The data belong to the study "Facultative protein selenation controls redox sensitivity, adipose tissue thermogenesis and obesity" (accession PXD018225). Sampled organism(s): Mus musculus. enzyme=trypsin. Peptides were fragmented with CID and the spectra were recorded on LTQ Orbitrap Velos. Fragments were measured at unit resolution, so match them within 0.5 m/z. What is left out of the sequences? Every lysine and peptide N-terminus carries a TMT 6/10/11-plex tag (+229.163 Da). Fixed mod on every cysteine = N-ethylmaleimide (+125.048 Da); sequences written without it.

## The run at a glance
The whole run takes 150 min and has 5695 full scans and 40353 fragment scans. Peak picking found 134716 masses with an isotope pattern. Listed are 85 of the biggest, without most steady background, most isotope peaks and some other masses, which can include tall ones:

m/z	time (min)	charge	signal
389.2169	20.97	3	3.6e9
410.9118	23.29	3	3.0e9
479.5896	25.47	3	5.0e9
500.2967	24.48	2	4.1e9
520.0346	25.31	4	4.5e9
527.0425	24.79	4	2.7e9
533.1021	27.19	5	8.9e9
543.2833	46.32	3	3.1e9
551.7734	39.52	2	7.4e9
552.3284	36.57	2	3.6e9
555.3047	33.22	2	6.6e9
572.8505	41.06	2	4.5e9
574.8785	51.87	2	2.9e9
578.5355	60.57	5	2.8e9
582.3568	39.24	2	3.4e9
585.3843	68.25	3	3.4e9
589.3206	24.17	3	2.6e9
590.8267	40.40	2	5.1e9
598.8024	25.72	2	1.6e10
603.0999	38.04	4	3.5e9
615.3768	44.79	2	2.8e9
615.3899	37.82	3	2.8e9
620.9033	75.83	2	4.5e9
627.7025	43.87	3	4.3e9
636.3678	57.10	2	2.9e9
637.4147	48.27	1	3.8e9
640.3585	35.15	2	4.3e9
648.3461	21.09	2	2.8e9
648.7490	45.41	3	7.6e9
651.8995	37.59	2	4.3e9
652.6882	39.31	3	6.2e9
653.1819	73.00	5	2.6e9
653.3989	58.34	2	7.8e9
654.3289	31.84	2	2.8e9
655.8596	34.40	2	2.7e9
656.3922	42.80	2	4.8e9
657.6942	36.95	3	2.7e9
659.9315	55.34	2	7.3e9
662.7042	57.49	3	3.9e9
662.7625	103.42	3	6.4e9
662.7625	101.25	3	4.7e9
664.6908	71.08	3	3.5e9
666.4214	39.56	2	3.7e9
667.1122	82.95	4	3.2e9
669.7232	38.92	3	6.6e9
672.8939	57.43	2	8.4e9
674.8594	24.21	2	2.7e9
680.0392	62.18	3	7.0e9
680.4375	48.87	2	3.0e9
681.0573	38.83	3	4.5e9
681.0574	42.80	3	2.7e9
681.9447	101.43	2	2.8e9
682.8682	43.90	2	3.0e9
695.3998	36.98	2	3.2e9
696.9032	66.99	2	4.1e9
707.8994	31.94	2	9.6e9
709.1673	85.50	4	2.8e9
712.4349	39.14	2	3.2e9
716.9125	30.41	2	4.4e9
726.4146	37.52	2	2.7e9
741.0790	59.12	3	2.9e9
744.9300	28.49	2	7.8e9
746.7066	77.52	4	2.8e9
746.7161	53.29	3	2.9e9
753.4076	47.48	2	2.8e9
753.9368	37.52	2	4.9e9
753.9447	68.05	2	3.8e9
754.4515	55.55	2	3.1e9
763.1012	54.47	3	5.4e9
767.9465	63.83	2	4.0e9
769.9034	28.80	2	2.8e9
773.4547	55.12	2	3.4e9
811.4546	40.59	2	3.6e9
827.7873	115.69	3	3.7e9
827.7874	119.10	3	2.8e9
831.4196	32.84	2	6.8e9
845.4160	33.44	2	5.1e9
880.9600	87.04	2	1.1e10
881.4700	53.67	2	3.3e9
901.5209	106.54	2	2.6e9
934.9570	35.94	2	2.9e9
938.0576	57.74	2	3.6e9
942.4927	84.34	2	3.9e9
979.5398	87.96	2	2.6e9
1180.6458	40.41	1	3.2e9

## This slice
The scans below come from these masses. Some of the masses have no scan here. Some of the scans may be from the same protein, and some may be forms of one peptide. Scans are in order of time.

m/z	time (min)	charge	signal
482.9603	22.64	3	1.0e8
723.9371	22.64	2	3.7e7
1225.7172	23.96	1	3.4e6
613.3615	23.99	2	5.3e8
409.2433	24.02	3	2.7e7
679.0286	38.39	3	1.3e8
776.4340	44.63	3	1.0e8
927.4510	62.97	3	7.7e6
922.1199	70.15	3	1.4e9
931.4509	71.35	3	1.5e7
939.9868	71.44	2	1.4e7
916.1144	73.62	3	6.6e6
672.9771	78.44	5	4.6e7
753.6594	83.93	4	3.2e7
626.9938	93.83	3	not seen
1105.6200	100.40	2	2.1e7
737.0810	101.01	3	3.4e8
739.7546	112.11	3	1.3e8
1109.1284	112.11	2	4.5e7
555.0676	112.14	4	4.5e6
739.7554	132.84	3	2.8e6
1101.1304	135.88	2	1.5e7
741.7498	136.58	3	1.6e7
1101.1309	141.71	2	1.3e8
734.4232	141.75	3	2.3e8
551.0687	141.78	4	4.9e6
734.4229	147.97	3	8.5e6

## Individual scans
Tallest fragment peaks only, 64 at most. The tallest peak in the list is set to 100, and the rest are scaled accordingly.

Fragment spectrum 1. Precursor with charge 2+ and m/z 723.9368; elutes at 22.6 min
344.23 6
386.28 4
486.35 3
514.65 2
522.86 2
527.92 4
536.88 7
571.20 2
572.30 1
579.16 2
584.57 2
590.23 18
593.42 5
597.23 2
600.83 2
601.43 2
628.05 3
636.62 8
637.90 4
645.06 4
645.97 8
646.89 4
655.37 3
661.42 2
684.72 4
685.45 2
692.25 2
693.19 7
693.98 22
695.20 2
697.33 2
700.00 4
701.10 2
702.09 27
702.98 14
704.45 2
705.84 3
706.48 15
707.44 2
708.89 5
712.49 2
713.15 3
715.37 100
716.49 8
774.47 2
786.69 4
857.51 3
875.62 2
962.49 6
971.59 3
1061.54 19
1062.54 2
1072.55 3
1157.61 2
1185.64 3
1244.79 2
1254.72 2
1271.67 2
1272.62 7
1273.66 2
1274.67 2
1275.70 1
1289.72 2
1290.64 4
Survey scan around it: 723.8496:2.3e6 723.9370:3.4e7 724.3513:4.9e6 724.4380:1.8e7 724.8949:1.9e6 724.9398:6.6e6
Annotated peaks:
ion	m/z
y5	590.23
y9	962.49
y10 +V	1061.54
b1 +R	386.28
b7	971.59
b8 +T	1072.55
b9 +L	1185.64
b10 +S	1272.62
b4-H2O	655.37
b10-H2O	1254.72
parent-H2O 2+	715.37
y10 isotope	1062.54
b10 isotope	1273.66
Sequence: RVSTLANTLSR (prob. 0.99)

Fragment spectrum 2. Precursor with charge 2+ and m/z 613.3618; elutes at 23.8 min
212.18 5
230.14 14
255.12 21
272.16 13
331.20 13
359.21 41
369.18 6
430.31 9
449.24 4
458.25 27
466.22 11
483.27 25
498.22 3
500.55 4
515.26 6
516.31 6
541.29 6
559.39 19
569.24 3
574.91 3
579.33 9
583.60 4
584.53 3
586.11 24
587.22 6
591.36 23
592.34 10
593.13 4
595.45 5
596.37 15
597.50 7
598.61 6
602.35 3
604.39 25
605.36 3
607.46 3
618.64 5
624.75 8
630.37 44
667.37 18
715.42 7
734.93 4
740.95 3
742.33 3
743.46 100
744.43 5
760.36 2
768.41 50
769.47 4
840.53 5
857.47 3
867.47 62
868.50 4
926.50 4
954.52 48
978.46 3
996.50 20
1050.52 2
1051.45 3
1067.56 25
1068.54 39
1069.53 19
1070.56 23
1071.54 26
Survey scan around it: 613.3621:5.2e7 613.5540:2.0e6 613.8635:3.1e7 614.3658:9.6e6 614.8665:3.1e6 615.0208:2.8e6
Annotated peaks:
ion	m/z
y2 +PR	272.16
y4 +PN	483.27
y5 +L	596.37
y6 +A	667.37
y7 +T	768.41
y8 +V	867.47
b1 +E	359.21
b2 +V	458.25
b3 +T	559.39
b4 +A	630.37
b5 +L	743.46
b6 +P	840.53
b7 +N	954.52
b8 +P	1051.45
y2-NH3	255.12
y3-NH3	369.18
y4-NH3	466.22
y5-NH3	579.33
b3-H2O	541.29
a1	331.20
a2	430.31
a4	602.35
a5	715.42
a7	926.50
parent-H2O 2+	604.39
y5 isotope	597.50
b5 isotope	744.43
y7 isotope	769.47
y8 isotope	868.50
Sequence: EVTALPNPR (prob. 0.99)

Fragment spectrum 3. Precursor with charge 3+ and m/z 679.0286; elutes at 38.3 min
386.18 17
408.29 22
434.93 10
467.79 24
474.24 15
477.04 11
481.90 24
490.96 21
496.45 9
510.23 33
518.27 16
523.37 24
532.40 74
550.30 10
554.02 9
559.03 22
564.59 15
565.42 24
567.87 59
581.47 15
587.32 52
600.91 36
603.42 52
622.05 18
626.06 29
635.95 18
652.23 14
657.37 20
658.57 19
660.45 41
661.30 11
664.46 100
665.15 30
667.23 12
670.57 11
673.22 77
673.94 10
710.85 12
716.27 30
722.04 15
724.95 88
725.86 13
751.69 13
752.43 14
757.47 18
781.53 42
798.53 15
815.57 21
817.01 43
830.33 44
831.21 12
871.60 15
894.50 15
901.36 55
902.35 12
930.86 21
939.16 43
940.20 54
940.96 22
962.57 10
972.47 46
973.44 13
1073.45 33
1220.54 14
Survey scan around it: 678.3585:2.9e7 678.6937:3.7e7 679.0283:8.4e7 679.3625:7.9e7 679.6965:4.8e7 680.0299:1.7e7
Annotated peaks:
ion	m/z
y3 +ACR	474.24
y4 +L	587.32
y5 +E	716.27
y6 +N	830.33
y7 +A	901.36
y8 +A	972.47
y9 +T	1073.45
y10 +F	1220.54
b1 +R	386.18
b5	815.57
b5 2+	408.29
b6 +F	962.57
b6 2+	481.90
b7 2+ +T	532.40
b8 2+ +A	567.87
b9 2+ +A	603.42
b10 2+ +N	660.45
b11 2+ +E	724.95
b12 2+ +L	781.53
b13 2+ +A	817.01
b14 2+ +C	930.86
b7-H2O 2+	523.37
parent-H2O 3+	673.22
y6 isotope	831.21
y7 isotope	902.35
y8 isotope	973.44
Sequence: RLSTQFTAANELACR (prob. 0.98)

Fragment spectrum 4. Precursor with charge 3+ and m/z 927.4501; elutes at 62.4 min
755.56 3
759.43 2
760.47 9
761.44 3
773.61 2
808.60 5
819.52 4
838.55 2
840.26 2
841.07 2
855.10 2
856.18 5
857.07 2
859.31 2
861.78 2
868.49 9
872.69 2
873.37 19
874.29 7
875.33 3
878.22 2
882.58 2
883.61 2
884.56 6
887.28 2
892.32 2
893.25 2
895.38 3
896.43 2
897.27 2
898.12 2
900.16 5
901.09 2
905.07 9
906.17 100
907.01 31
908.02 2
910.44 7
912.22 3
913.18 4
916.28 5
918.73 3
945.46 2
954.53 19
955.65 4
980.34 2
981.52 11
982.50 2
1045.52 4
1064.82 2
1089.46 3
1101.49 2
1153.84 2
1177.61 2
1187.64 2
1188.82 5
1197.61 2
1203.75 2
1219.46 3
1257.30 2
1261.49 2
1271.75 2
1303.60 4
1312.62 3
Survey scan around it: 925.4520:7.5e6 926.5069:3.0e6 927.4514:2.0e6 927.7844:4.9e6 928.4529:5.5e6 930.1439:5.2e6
Annotated peaks:
ion	m/z
y7	759.43
y8 +N	873.37
y10 +ID	1101.49
y13 2+ +FRD	760.47
y15 2+ +SE	868.49
y17 2+ +PE	981.52
b5	819.52
b7 +PE	1045.52
b9 +SE	1261.49
b14 2+	954.53
y8 isotope	874.29
Sequence: LSLM[+15.9949]EPESEFRDIDNPSAEAER (prob. 0.99)

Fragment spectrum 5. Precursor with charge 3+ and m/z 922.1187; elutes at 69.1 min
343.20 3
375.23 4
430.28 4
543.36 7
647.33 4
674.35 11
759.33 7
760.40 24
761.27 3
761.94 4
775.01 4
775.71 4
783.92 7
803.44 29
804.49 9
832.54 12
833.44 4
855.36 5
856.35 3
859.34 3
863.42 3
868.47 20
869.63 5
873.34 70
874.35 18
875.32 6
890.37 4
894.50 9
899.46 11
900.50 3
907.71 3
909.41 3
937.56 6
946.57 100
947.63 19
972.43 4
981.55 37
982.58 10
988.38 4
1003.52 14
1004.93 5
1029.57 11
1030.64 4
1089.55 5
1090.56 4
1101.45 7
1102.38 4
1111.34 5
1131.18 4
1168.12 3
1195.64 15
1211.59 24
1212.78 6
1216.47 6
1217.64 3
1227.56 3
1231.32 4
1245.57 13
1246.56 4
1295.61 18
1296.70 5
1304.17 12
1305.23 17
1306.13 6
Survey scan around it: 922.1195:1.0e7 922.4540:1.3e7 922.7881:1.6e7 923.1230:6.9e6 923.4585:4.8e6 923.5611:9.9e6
Relative to scan 4, the neutral mass is about 15.99 Da lighter. The peaks in common include scan 4's y7, y8, y10, y13 2+, y15 2+ and y17 2+. Shifted by that mass, divided by the ion's charge: scan 4's b5 to 803.44, b7 to 1029.57, b9 to 1245.57, b14 2+ to 946.57.
Annotated peaks:
ion	m/z
y3 +AER	375.23
y7	759.33
y8 +N	873.34
y9 +D	988.38
y10 +I	1101.45
y11 +D	1216.47
y13 2+ +FR	760.40
y15 2+ +SE	868.47
y17 2+ +PE	981.55
y20 2+ +LME	1168.12
y21 2+ +S	1211.59
b1 +L	343.20
b2 +S	430.28
b3 +L	543.36
b4 +M	674.35
b5 +E	803.44
b7 +PE	1029.57
b9 +SE	1245.57
b11 2+ +FR	775.01
b12 2+ +D	832.54
b14 2+ +ID	946.57
b15 2+ +N	1003.52
b18 2+ +PSA	1131.18
b19 2+ +E	1195.64
b21 2+ +AE	1295.61
y8-H2O	855.36
b9-H2O	1227.56
b5 isotope	804.49
y8 isotope	874.35
b7 isotope	1030.64
y10 isotope	1102.38
y11 isotope	1217.64
b9 isotope	1246.56
Sequence: LSLMEPESEFRDIDNPSAEAER (prob. 0.99)

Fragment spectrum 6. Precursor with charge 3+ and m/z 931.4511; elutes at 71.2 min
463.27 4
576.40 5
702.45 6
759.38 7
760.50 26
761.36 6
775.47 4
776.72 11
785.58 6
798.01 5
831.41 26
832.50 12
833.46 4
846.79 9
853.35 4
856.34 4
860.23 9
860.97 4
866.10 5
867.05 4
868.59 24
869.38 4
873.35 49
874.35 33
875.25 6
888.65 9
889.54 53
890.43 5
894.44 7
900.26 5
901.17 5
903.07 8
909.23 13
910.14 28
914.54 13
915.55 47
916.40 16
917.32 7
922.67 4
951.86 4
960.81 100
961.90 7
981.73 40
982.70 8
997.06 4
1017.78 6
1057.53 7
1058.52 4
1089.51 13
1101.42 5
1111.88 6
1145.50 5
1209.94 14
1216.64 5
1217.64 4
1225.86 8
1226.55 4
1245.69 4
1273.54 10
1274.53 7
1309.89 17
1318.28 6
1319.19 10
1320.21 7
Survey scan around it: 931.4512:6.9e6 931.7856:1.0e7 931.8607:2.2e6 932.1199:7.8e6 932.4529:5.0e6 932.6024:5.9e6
Against scan 5, the neutral mass is about 28.00 Da heavier. The peaks in common include scan 5's y7, y8, y10, y13 2+, y15 2+ and y17 2+. Shifted by that mass, divided by the ion's charge: that scan's b4 to 702.45, b5 to 831.41, b7 to 1057.53, b9 to 1273.54, b12 2+ to 846.79.
Annotated peaks:
ion	m/z
y7	759.38
y8 +N	873.35
y10 +ID	1101.42
y13 2+ +FRD	760.50
y15 2+ +SE	868.59
y17 2+ +PE	981.73
b4	702.45
b5 +E	831.41
b7 +PE	1057.53
b9 +SE	1273.54
b12 2+ +FRD	846.79
b13 2+ +I	903.07
b14 2+ +D	960.81
b19 2+	1209.94
b21 2+ +AE	1309.89
y8-NH3	856.34
b5 isotope	832.50
y8 isotope	874.35
b7 isotope	1058.52
b9 isotope	1274.53
Sequence: LS[+27.9949]LMEPESEFRDIDNPSAEAER (prob. 0.85); alternatively other (prob. 0.15)

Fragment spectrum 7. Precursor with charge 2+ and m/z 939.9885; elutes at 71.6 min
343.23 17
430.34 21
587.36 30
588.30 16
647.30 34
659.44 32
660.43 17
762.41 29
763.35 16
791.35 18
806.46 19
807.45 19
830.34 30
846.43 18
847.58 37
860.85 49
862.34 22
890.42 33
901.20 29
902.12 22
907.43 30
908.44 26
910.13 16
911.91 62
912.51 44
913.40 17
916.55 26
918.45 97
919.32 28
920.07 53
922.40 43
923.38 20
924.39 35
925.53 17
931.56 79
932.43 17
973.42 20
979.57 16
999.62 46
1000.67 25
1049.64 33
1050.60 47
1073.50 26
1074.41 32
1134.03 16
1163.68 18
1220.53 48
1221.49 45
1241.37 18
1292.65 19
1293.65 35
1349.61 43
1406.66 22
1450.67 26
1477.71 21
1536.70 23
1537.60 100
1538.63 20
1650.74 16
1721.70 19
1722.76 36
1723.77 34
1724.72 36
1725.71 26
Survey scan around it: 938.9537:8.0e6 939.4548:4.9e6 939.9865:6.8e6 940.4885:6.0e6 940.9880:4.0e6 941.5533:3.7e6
Against scan 3, the neutral mass is about 156.10 Da lighter. Shared peaks include scan 3's y4, y6, y7, y9 and y10. Moved by the same mass: scan 3's b5 to 659.44 (b4 here), b6 to 806.46 (b5 here).
Annotated peaks:
ion	m/z
y4	587.36
y6 +NE	830.34
y7 +A	901.20
y9 +TA	1073.50
y10 +F	1220.53
y13 +STQ	1536.70
b1 +L	343.23
b2 +S	430.34
b4 +TQ	659.44
b5 +F	806.46
b6 +T	907.43
b8 +AA	1049.64
b9 +N	1163.68
b10 +E	1292.65
b6-NH3	890.42
b4 isotope	660.43
y7 isotope	902.12
y10 isotope	1221.49
Sequence: LSTQFTAANELACR (prob. 0.99)

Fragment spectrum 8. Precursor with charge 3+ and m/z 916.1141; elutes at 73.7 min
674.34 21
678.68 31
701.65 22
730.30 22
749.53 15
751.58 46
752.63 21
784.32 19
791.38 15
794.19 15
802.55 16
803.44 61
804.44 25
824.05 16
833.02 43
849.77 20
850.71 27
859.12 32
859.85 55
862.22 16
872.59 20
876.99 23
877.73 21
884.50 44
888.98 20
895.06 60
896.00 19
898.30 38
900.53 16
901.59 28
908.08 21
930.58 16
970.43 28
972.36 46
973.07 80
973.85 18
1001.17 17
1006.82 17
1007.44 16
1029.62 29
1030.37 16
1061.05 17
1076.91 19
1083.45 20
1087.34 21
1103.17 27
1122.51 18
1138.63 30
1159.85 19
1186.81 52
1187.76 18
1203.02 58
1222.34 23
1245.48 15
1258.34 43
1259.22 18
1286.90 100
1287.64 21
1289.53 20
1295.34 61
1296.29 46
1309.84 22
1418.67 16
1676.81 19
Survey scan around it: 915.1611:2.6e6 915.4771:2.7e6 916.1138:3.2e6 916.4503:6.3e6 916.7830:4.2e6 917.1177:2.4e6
Annotated peaks:
ion	m/z
y9	970.43
y10 +I	1083.45
y13 2+ +FRD	751.58
y15 2+ +SE	859.85
y17 2+ +PE	972.36
y21 2+	1203.02
b4	674.34
b5 +E	803.44
b6 +P	900.53
b7 +E	1029.62
b9 +SE	1245.48
b13 2+	888.98
b18 2+	1122.51
b19 2+ +E	1186.81
b20 2+ +A	1222.34
b21 2+ +E	1286.90
b5 isotope	804.44
Sequence: LSLMEPESEFRDID[-18.0106]NPSAEAER (prob. 0.45); alternatively LSLMEPESEFRDIDNPSAE[-18.0106]AER (prob. 0.20); alternatively LSLMEPESEFRDIDNPS[-18.0106]AEAER (prob. 0.15); alternatively other (prob. 0.20)

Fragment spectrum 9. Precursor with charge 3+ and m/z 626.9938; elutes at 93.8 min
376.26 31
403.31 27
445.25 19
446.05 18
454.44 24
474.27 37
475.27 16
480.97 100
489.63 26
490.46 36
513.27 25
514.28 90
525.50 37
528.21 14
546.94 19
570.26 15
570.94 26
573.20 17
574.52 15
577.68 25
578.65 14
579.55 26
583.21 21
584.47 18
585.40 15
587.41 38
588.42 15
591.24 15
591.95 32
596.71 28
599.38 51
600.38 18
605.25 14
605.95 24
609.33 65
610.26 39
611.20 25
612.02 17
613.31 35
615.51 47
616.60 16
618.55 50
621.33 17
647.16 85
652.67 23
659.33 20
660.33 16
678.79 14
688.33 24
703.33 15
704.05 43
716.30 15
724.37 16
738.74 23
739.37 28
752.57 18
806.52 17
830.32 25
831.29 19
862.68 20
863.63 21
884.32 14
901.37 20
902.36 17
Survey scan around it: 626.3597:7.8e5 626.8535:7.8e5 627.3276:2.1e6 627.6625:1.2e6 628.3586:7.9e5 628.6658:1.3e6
The same neutral mass as scan 7, in a different charge state, but 22 min later. Shared peaks include scan 7's b4, b5, y4, y6 and y7.
Annotated peaks:
ion	m/z
y2 +CR	403.31
y3 +A	474.27
y4 +L	587.41
y5 +E	716.30
y6 +N	830.32
y7 +A	901.37
b4	659.33
b5 +F	806.52
b8 2+ +TAA	525.50
b10 2+ +NE	647.16
b7-H2O 2+	480.97
parent-H2O 3+	621.33
y3 isotope	475.27
y4 isotope	588.42
Sequence: LSTQFTAANELACR (prob. 0.90)

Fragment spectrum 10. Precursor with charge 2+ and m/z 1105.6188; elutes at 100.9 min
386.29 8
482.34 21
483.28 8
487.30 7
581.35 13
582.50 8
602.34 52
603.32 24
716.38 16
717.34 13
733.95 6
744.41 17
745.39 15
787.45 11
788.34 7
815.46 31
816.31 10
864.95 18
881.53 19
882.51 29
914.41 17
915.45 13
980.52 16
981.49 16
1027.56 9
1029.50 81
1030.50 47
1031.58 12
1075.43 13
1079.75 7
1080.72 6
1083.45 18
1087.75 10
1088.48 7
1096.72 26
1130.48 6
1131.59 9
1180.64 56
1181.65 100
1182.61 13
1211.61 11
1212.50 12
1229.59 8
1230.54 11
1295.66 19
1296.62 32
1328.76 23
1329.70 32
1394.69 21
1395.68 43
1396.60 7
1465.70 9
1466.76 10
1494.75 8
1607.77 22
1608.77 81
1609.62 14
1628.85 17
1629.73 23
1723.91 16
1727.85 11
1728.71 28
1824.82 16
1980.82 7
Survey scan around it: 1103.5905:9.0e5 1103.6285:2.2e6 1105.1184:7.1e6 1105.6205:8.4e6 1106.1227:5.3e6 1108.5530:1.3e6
Annotated peaks:
ion	m/z
y4	482.34
y5 +V	581.35
y6 +Y	744.41
y7 +H	881.53
y8 +V	980.52
y9 +V	1079.75
y10 +T	1180.64
y11 +D	1295.66
y12 +V	1394.69
y14 +NV	1607.77
b2 +GV	386.29
b3 +T	487.30
b4 +D	602.34
b5 +N	716.38
b6 +V	815.46
b7 +V	914.41
b8 +D	1029.50
b9 +T	1130.48
b10 +V	1229.59
b11 +V	1328.76
b12 +H	1465.70
b13 +Y	1628.85
b14 +V	1727.85
b15 +P	1824.82
b10-H2O	1211.61
b10-NH3	1212.50
a6	787.45
y4 isotope	483.28
b4 isotope	603.32
b6 isotope	816.31
b7 isotope	915.45
b8 isotope	1030.50
Sequence: GVTDNVVDTVVHYVPLPR with an M+1 precursor (prob. 0.95)

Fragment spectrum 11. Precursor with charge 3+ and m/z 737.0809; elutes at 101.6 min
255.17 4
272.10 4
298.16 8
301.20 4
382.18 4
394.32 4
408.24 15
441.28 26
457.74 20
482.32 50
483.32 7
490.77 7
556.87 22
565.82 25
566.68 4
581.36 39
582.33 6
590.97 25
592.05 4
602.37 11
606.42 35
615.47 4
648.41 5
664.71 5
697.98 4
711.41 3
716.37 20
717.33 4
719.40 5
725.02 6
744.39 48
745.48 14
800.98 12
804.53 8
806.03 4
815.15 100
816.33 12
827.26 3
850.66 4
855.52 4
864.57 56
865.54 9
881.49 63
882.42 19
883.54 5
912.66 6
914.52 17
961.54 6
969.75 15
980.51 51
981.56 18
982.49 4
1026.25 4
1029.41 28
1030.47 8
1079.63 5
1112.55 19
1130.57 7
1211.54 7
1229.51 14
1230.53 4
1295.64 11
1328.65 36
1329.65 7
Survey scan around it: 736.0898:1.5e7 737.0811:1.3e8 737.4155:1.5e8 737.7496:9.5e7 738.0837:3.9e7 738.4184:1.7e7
Annotated peaks:
ion	m/z
y2 +PR	272.10
y4 +PL	482.32
y5 +V	581.36
y6 +Y	744.39
y7 +H	881.49
y7 2+	441.28
y8 +V	980.51
y8 2+	490.77
y9 +V	1079.63
y10 2+ +T	590.97
y11 +D	1295.64
y11 2+	648.41
y12 2+ +V	697.98
y14 2+ +NV	804.53
y16 2+ +TD	912.66
b4	602.37
b5 +N	716.37
b6 2+ +V	408.24
b7 +V	914.52
b7 2+	457.74
b8 +D	1029.41
b9 +T	1130.57
b9 2+	565.82
b10 +V	1229.51
b10 2+	615.47
b11 +V	1328.65
b13 2+ +HY	815.15
b14 2+ +V	864.57
b16 2+ +PL	969.75
y2-NH3	255.17
b9-H2O	1112.55
b9-H2O 2+	556.87
b10-H2O 2+	606.42
b13-H2O 2+	806.03
b14-H2O 2+	855.52
y4 isotope	483.32
y5 isotope	582.33
b5 isotope	717.33
y6 isotope	745.48
y7 isotope	882.42
y8 isotope	981.56
b8 isotope	1030.47
b10 isotope	1230.53
b11 isotope	1329.65
Sequence: GVTDNVVDTVVHYVPLPR (prob. 0.99)

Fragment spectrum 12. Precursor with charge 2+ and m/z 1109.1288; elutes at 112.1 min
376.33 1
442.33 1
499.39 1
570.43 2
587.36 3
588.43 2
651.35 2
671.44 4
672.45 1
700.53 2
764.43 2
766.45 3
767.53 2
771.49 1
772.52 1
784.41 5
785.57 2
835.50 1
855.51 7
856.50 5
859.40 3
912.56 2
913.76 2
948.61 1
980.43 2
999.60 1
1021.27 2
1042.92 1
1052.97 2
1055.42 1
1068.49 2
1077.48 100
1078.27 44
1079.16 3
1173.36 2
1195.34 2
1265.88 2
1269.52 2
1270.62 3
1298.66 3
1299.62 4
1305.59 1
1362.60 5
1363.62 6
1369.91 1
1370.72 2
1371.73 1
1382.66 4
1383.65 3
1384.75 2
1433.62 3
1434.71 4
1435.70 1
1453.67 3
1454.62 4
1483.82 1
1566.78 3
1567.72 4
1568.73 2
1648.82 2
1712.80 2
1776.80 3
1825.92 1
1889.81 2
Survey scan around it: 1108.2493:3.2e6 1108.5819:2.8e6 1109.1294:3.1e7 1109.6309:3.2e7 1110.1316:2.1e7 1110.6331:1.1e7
Annotated peaks:
ion	m/z
y4	651.35
y8	1077.48
y10 +GC	1362.60
y11 +A	1433.62
b4	570.43
b5 +T	671.44
b6 +L	784.41
b7 +A	855.51
b8 +G	912.56
b11 +CEL	1382.66
b12 +A	1453.67
b13 +L	1566.78
b6-H2O	766.45
b5 isotope	672.45
b6-H2O isotope	767.53
b6 isotope	785.57
b7 isotope	856.50
b11 isotope	1383.65
y11 isotope	1434.71
Sequence: VLGATLAGCELALGM[+15.9949]AK (prob. 0.99)

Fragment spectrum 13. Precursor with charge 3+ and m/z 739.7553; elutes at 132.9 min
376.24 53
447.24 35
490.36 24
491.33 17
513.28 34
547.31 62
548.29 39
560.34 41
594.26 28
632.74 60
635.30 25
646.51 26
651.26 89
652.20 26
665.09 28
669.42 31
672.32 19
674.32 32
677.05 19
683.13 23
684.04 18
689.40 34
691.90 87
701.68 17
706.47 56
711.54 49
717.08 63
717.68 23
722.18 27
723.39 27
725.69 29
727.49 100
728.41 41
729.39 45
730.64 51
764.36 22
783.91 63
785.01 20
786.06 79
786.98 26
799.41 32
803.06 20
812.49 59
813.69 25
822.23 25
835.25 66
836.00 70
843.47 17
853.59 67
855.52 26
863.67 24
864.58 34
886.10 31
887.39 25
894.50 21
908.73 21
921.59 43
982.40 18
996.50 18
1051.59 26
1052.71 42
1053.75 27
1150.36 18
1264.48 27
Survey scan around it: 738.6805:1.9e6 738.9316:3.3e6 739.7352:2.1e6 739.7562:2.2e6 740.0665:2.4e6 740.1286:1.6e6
Annotated peaks:
ion	m/z
y1 +K	376.24
y2 +A	447.24
y3 +M[+15.9949]	594.26
y4 +G	651.26
y5 +L	764.36
y6 +A	835.25
y11 2+	717.68
b7	855.52
b10 2+ +GCE	635.30
b11 2+ +L	691.90
b12 2+ +A	727.49
b13 2+ +L	783.91
b14 2+ +G	812.49
b15 2+ +M[+15.9949]	886.10
b16 2+ +A	921.59
b8-H2O	894.50
y4 isotope	652.20
Sequence: VLGATLAGCELALGM[+15.9949]AK (prob. 0.90)

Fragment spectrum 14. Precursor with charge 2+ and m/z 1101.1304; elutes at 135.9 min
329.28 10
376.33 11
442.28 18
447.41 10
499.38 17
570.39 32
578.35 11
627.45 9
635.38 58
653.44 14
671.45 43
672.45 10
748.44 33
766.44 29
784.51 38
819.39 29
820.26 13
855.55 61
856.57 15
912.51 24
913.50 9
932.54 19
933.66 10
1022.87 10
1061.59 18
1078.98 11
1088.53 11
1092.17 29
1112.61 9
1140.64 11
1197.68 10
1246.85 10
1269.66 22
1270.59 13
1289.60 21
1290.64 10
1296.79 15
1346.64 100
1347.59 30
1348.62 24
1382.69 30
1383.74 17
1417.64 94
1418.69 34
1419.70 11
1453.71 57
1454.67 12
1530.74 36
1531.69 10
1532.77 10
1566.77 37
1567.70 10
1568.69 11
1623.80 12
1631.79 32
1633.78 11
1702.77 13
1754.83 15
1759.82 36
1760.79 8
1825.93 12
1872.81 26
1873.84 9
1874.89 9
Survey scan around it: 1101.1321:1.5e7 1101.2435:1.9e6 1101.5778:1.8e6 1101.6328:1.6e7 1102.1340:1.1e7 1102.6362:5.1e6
Compared with scan 12, this peptide measures about 16.00 Da lighter. The peaks in common include that scan's b4, b5, b6, b7, b8, b11, b12 and b13. Moved by the same mass: that scan's y4 to 635.38, y8 to 1061.59, y10 to 1346.64, y11 to 1417.64.
Annotated peaks:
ion	m/z
y1 +K	376.33
y2 +A	447.41
y3 +M	578.35
y4 +G	635.38
y5 +L	748.44
y6 +A	819.39
y7 +L	932.54
y8 +E	1061.59
y9 +C	1289.60
y10 +G	1346.64
y11 +A	1417.64
y12 +L	1530.74
y13 +T	1631.79
y14 +A	1702.77
y15 +G	1759.82
y16 +L	1872.81
b1 +V	329.28
b2 +L	442.28
b3 +G	499.38
b4 +A	570.39
b5 +T	671.45
b6 +L	784.51
b7 +A	855.55
b8 +G	912.51
b9 +C	1140.64
b10 +E	1269.66
b11 +L	1382.69
b12 +A	1453.71
b13 +L	1566.77
b14 +G	1623.80
b15 +M	1754.83
b16 +A	1825.93
b5-H2O	653.44
b6-H2O	766.44
a9	1112.61
parent-H2O 2+	1092.17
b5 isotope	672.45
y6 isotope	820.26
b7 isotope	856.57
b8 isotope	913.50
y7 isotope	933.66
b10 isotope	1270.59
y9 isotope	1290.64
y10 isotope	1347.59
b11 isotope	1383.74
y11 isotope	1418.69
b12 isotope	1454.67
y12 isotope	1531.69
b13 isotope	1567.70
y15 isotope	1760.79
y16 isotope	1873.84
Sequence: VLGATLAGCELALGMAK (prob. 0.99)

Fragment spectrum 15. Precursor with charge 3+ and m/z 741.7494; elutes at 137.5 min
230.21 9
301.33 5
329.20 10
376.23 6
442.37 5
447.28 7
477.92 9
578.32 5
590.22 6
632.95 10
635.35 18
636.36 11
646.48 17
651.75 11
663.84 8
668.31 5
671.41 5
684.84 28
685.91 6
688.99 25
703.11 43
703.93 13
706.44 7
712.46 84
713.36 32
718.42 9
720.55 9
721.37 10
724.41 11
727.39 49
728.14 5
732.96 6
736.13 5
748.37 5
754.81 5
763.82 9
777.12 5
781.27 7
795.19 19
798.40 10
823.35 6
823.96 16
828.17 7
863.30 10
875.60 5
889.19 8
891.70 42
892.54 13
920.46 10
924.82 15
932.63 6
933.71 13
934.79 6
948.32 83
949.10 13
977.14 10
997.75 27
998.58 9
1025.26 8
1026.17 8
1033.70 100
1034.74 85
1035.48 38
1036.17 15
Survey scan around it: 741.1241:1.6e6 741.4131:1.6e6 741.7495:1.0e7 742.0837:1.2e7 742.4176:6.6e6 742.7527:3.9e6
Compared with scan 14, the neutral mass is about 21.98 Da heavier. Shared peaks include scan 14's b2, b5, y1, y2, y3, y4, y5 and y7.
Annotated peaks:
ion	m/z
y1 +K	376.23
y2 +A	447.28
y3 +M	578.32
y4 +G	635.35
y5 +L	748.37
y7 +LA	932.63
y10 2+ +GCE[+21.9819]	684.84
y11 2+ +A	720.55
y12 2+ +L	777.12
y14 2+ +AT	863.30
y15 2+ +G	891.70
y16 2+ +L	948.32
b1 +V	329.20
b2 +L	442.37
b5 +GAT	671.41
b10 2+	646.48
b11 2+ +L	703.11
b13 2+ +AL	795.19
b14 2+ +G	823.35
b15 2+ +M	889.19
b16 2+ +A	924.82
a1	301.33
Sequence: VLGATLAGCELALGMAK, carrying a sodium ion in place of a proton (+21.982 Da) at an undetermined site (prob. 0.90)

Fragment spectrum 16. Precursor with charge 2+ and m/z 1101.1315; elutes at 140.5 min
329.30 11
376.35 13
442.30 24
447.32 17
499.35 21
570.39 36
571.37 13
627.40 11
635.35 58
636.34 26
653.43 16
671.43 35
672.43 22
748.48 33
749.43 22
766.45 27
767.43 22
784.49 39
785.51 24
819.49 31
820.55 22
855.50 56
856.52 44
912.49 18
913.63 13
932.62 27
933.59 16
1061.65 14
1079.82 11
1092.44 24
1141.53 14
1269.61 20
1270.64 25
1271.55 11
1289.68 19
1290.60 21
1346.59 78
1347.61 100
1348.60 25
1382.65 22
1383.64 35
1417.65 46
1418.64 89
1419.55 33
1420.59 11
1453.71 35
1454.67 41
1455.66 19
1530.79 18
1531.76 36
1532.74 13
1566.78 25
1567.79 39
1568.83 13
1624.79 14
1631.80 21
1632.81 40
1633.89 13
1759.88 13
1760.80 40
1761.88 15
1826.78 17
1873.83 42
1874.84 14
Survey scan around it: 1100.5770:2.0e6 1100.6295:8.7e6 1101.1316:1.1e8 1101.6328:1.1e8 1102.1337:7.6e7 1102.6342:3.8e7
Same precursor as scan 14, but 5 min later. The peaks in common include that scan's y7, y8, y9, y10, y11, y12, y13 and y15.
Annotated peaks:
ion	m/z
y1 +K	376.35
y2 +A	447.32
y4 +GM	635.35
y5 +L	748.48
y6 +A	819.49
y7 +L	932.62
y8 +E	1061.65
y9 +C	1289.68
y10 +G	1346.59
y11 +A	1417.65
y12 +L	1530.79
y13 +T	1631.80
y15 +GA	1759.88
b1 +V	329.30
b2 +L	442.30
b3 +G	499.35
b4 +A	570.39
b5 +T	671.43
b6 +L	784.49
b7 +A	855.50
b8 +G	912.49
b10 +CE	1269.61
b11 +L	1382.65
b12 +A	1453.71
b13 +L	1566.78
b5-H2O	653.43
b6-H2O	766.45
parent-H2O 2+	1092.44
b4 isotope	571.37
y4 isotope	636.34
b6 isotope	785.51
b8 isotope	913.63
y7 isotope	933.59
Sequence: VLGATLAGCELALGMAK (prob. 0.99)

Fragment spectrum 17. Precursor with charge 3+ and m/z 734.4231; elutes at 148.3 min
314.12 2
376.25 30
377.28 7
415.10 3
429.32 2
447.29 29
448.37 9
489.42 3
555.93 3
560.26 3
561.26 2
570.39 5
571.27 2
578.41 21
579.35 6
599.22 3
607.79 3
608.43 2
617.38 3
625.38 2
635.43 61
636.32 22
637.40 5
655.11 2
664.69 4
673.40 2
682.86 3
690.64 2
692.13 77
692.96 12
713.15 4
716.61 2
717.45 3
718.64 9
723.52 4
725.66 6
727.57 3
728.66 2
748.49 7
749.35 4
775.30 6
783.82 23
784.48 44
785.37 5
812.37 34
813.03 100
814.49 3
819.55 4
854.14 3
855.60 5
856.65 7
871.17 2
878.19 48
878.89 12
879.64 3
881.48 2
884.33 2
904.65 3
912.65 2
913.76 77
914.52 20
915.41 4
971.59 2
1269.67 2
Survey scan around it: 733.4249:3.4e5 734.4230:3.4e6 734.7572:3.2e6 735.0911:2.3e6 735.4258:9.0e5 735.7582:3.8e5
Same neutral mass as scan 16, in a different charge state, but 8 min later. Shared peaks include that scan's b6, b7, b8, b10, y1, y2, y5 and y6.
Annotated peaks:
ion	m/z
y1 +K	376.25
y2 +A	447.29
y3 +M	578.41
y5 +LG	748.49
y6 +A	819.55
b4	570.39
b6 +TL	784.48
b7 +A	855.60
b8 +G	912.65
b10 +CE	1269.67
b11 2+ +L	692.13
b12 2+ +A	727.57
b13 2+ +L	783.82
b14 2+ +G	812.37
b15 2+ +M	878.19
b16 2+ +A	913.76
y2-H2O	429.32
y4-H2O	617.38
b12-H2O 2+	718.64
y4 or b10 2+	635.43
y1 isotope	377.28
y2 isotope	448.37
b4 isotope	571.27
y3 isotope	579.35
y5 isotope	749.35
b6 isotope	785.37
Sequence: VLGATLAGCELALGMAK (prob. 0.99)

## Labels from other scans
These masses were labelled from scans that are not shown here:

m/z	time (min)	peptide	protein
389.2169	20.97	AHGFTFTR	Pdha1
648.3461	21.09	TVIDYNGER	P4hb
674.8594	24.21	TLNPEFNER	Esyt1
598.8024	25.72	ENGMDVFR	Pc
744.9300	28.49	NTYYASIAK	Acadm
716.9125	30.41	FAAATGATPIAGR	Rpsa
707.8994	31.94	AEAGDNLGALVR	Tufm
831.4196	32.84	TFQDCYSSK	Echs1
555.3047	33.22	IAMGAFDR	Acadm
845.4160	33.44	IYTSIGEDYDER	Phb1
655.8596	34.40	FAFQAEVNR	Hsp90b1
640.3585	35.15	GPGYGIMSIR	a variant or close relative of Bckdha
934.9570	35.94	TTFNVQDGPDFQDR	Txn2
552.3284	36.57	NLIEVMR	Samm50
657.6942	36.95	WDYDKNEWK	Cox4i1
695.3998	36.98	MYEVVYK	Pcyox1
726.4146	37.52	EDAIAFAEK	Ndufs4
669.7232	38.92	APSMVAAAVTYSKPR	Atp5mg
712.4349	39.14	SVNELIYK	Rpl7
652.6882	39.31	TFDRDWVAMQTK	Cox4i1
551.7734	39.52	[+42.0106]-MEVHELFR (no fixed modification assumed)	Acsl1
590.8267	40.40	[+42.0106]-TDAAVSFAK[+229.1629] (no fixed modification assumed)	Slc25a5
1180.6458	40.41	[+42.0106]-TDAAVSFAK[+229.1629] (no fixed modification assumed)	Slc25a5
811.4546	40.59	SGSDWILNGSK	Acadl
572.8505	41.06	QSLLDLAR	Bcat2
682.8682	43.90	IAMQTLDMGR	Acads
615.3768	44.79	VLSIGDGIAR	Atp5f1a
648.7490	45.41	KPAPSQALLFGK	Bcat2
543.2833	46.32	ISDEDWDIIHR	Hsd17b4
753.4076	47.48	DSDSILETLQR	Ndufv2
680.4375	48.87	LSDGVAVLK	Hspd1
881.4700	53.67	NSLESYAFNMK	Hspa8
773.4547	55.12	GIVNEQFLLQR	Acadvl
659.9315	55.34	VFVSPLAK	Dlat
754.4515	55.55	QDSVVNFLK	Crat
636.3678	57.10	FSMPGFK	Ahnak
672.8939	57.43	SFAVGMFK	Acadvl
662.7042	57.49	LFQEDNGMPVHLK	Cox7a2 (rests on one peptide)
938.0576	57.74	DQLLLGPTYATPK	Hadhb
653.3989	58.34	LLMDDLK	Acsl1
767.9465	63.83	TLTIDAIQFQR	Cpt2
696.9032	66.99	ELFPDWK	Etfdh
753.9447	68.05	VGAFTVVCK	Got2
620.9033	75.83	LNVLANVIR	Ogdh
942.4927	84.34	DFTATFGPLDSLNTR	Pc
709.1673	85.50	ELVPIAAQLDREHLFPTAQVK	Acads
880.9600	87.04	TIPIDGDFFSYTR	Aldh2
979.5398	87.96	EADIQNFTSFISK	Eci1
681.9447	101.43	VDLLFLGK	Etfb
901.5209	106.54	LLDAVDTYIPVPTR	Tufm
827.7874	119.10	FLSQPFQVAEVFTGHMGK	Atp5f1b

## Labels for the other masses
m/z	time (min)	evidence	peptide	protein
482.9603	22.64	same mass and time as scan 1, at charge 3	RVSTLANTLSR	Plin1
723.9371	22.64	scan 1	RVSTLANTLSR	Plin1
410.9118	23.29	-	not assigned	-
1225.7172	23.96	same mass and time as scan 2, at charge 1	EVTALPNPR	Plin1
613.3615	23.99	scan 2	EVTALPNPR	Plin1
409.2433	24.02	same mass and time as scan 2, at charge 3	EVTALPNPR	Plin1
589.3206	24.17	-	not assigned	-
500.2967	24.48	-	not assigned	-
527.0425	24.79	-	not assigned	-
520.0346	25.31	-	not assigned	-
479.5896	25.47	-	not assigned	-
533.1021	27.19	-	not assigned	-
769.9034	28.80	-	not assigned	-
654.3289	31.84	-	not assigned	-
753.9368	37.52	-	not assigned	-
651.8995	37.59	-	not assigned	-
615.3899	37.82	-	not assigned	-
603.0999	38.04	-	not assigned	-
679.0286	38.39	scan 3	RLSTQFTAANELACR	Plin1
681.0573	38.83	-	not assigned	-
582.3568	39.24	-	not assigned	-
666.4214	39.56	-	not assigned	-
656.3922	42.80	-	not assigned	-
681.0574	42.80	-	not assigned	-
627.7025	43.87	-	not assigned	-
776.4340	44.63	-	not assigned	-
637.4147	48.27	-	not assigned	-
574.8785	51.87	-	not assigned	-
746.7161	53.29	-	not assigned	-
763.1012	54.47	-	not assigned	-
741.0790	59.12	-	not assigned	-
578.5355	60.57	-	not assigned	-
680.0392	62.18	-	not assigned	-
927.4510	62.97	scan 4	LSLM[+15.9949]EPESEFRDIDNPSAEAER	Plin1
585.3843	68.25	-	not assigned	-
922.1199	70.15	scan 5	LSLMEPESEFRDIDNPSAEAER	Plin1
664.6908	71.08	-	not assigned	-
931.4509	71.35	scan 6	LS[+27.9949]LMEPESEFRDIDNPSAEAER	Plin1
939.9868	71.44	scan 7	LSTQFTAANELACR	Plin1
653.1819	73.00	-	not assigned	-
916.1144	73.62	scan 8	LSLMEPESEFRDID[-18.0106]NPSAEAER (site uncertain)	Plin1
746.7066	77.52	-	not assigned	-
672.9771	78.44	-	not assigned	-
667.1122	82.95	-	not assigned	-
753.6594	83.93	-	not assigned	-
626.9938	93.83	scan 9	LSTQFTAANELACR	Plin1
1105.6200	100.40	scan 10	GVTDNVVDTVVHYVPLPR with an M+1 precursor	Plin1
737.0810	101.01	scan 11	GVTDNVVDTVVHYVPLPR	Plin1
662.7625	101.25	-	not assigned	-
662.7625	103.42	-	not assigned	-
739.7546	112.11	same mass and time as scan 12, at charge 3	VLGATLAGCELALGM[+15.9949]AK	Plin1
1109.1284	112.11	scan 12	VLGATLAGCELALGM[+15.9949]AK	Plin1
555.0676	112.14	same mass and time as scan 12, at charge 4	VLGATLAGCELALGM[+15.9949]AK	Plin1
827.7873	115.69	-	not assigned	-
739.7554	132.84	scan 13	VLGATLAGCELALGM[+15.9949]AK	Plin1
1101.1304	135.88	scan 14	VLGATLAGCELALGMAK	Plin1
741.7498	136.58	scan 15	VLGATLAGCELALGMAK + a sodium ion in place of a proton (+21.982 Da) (site open)	Plin1
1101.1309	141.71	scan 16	VLGATLAGCELALGMAK	Plin1
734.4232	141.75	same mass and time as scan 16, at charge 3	VLGATLAGCELALGMAK	Plin1
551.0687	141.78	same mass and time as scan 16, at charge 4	VLGATLAGCELALGMAK	Plin1
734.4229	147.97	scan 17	VLGATLAGCELALGMAK	Plin1

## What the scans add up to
- Scans 1, 2, 3, 4, 5, 6, 7, 8, 9, 10, 11, 12, 13, 14, 15, 16 and 17: 7 peptides of Perilipin-1 (Plin1, Q8CGN5). These scans cover residues 79-93, 142-158, 220-230, 323-331 and 391-430 of its 517 residues.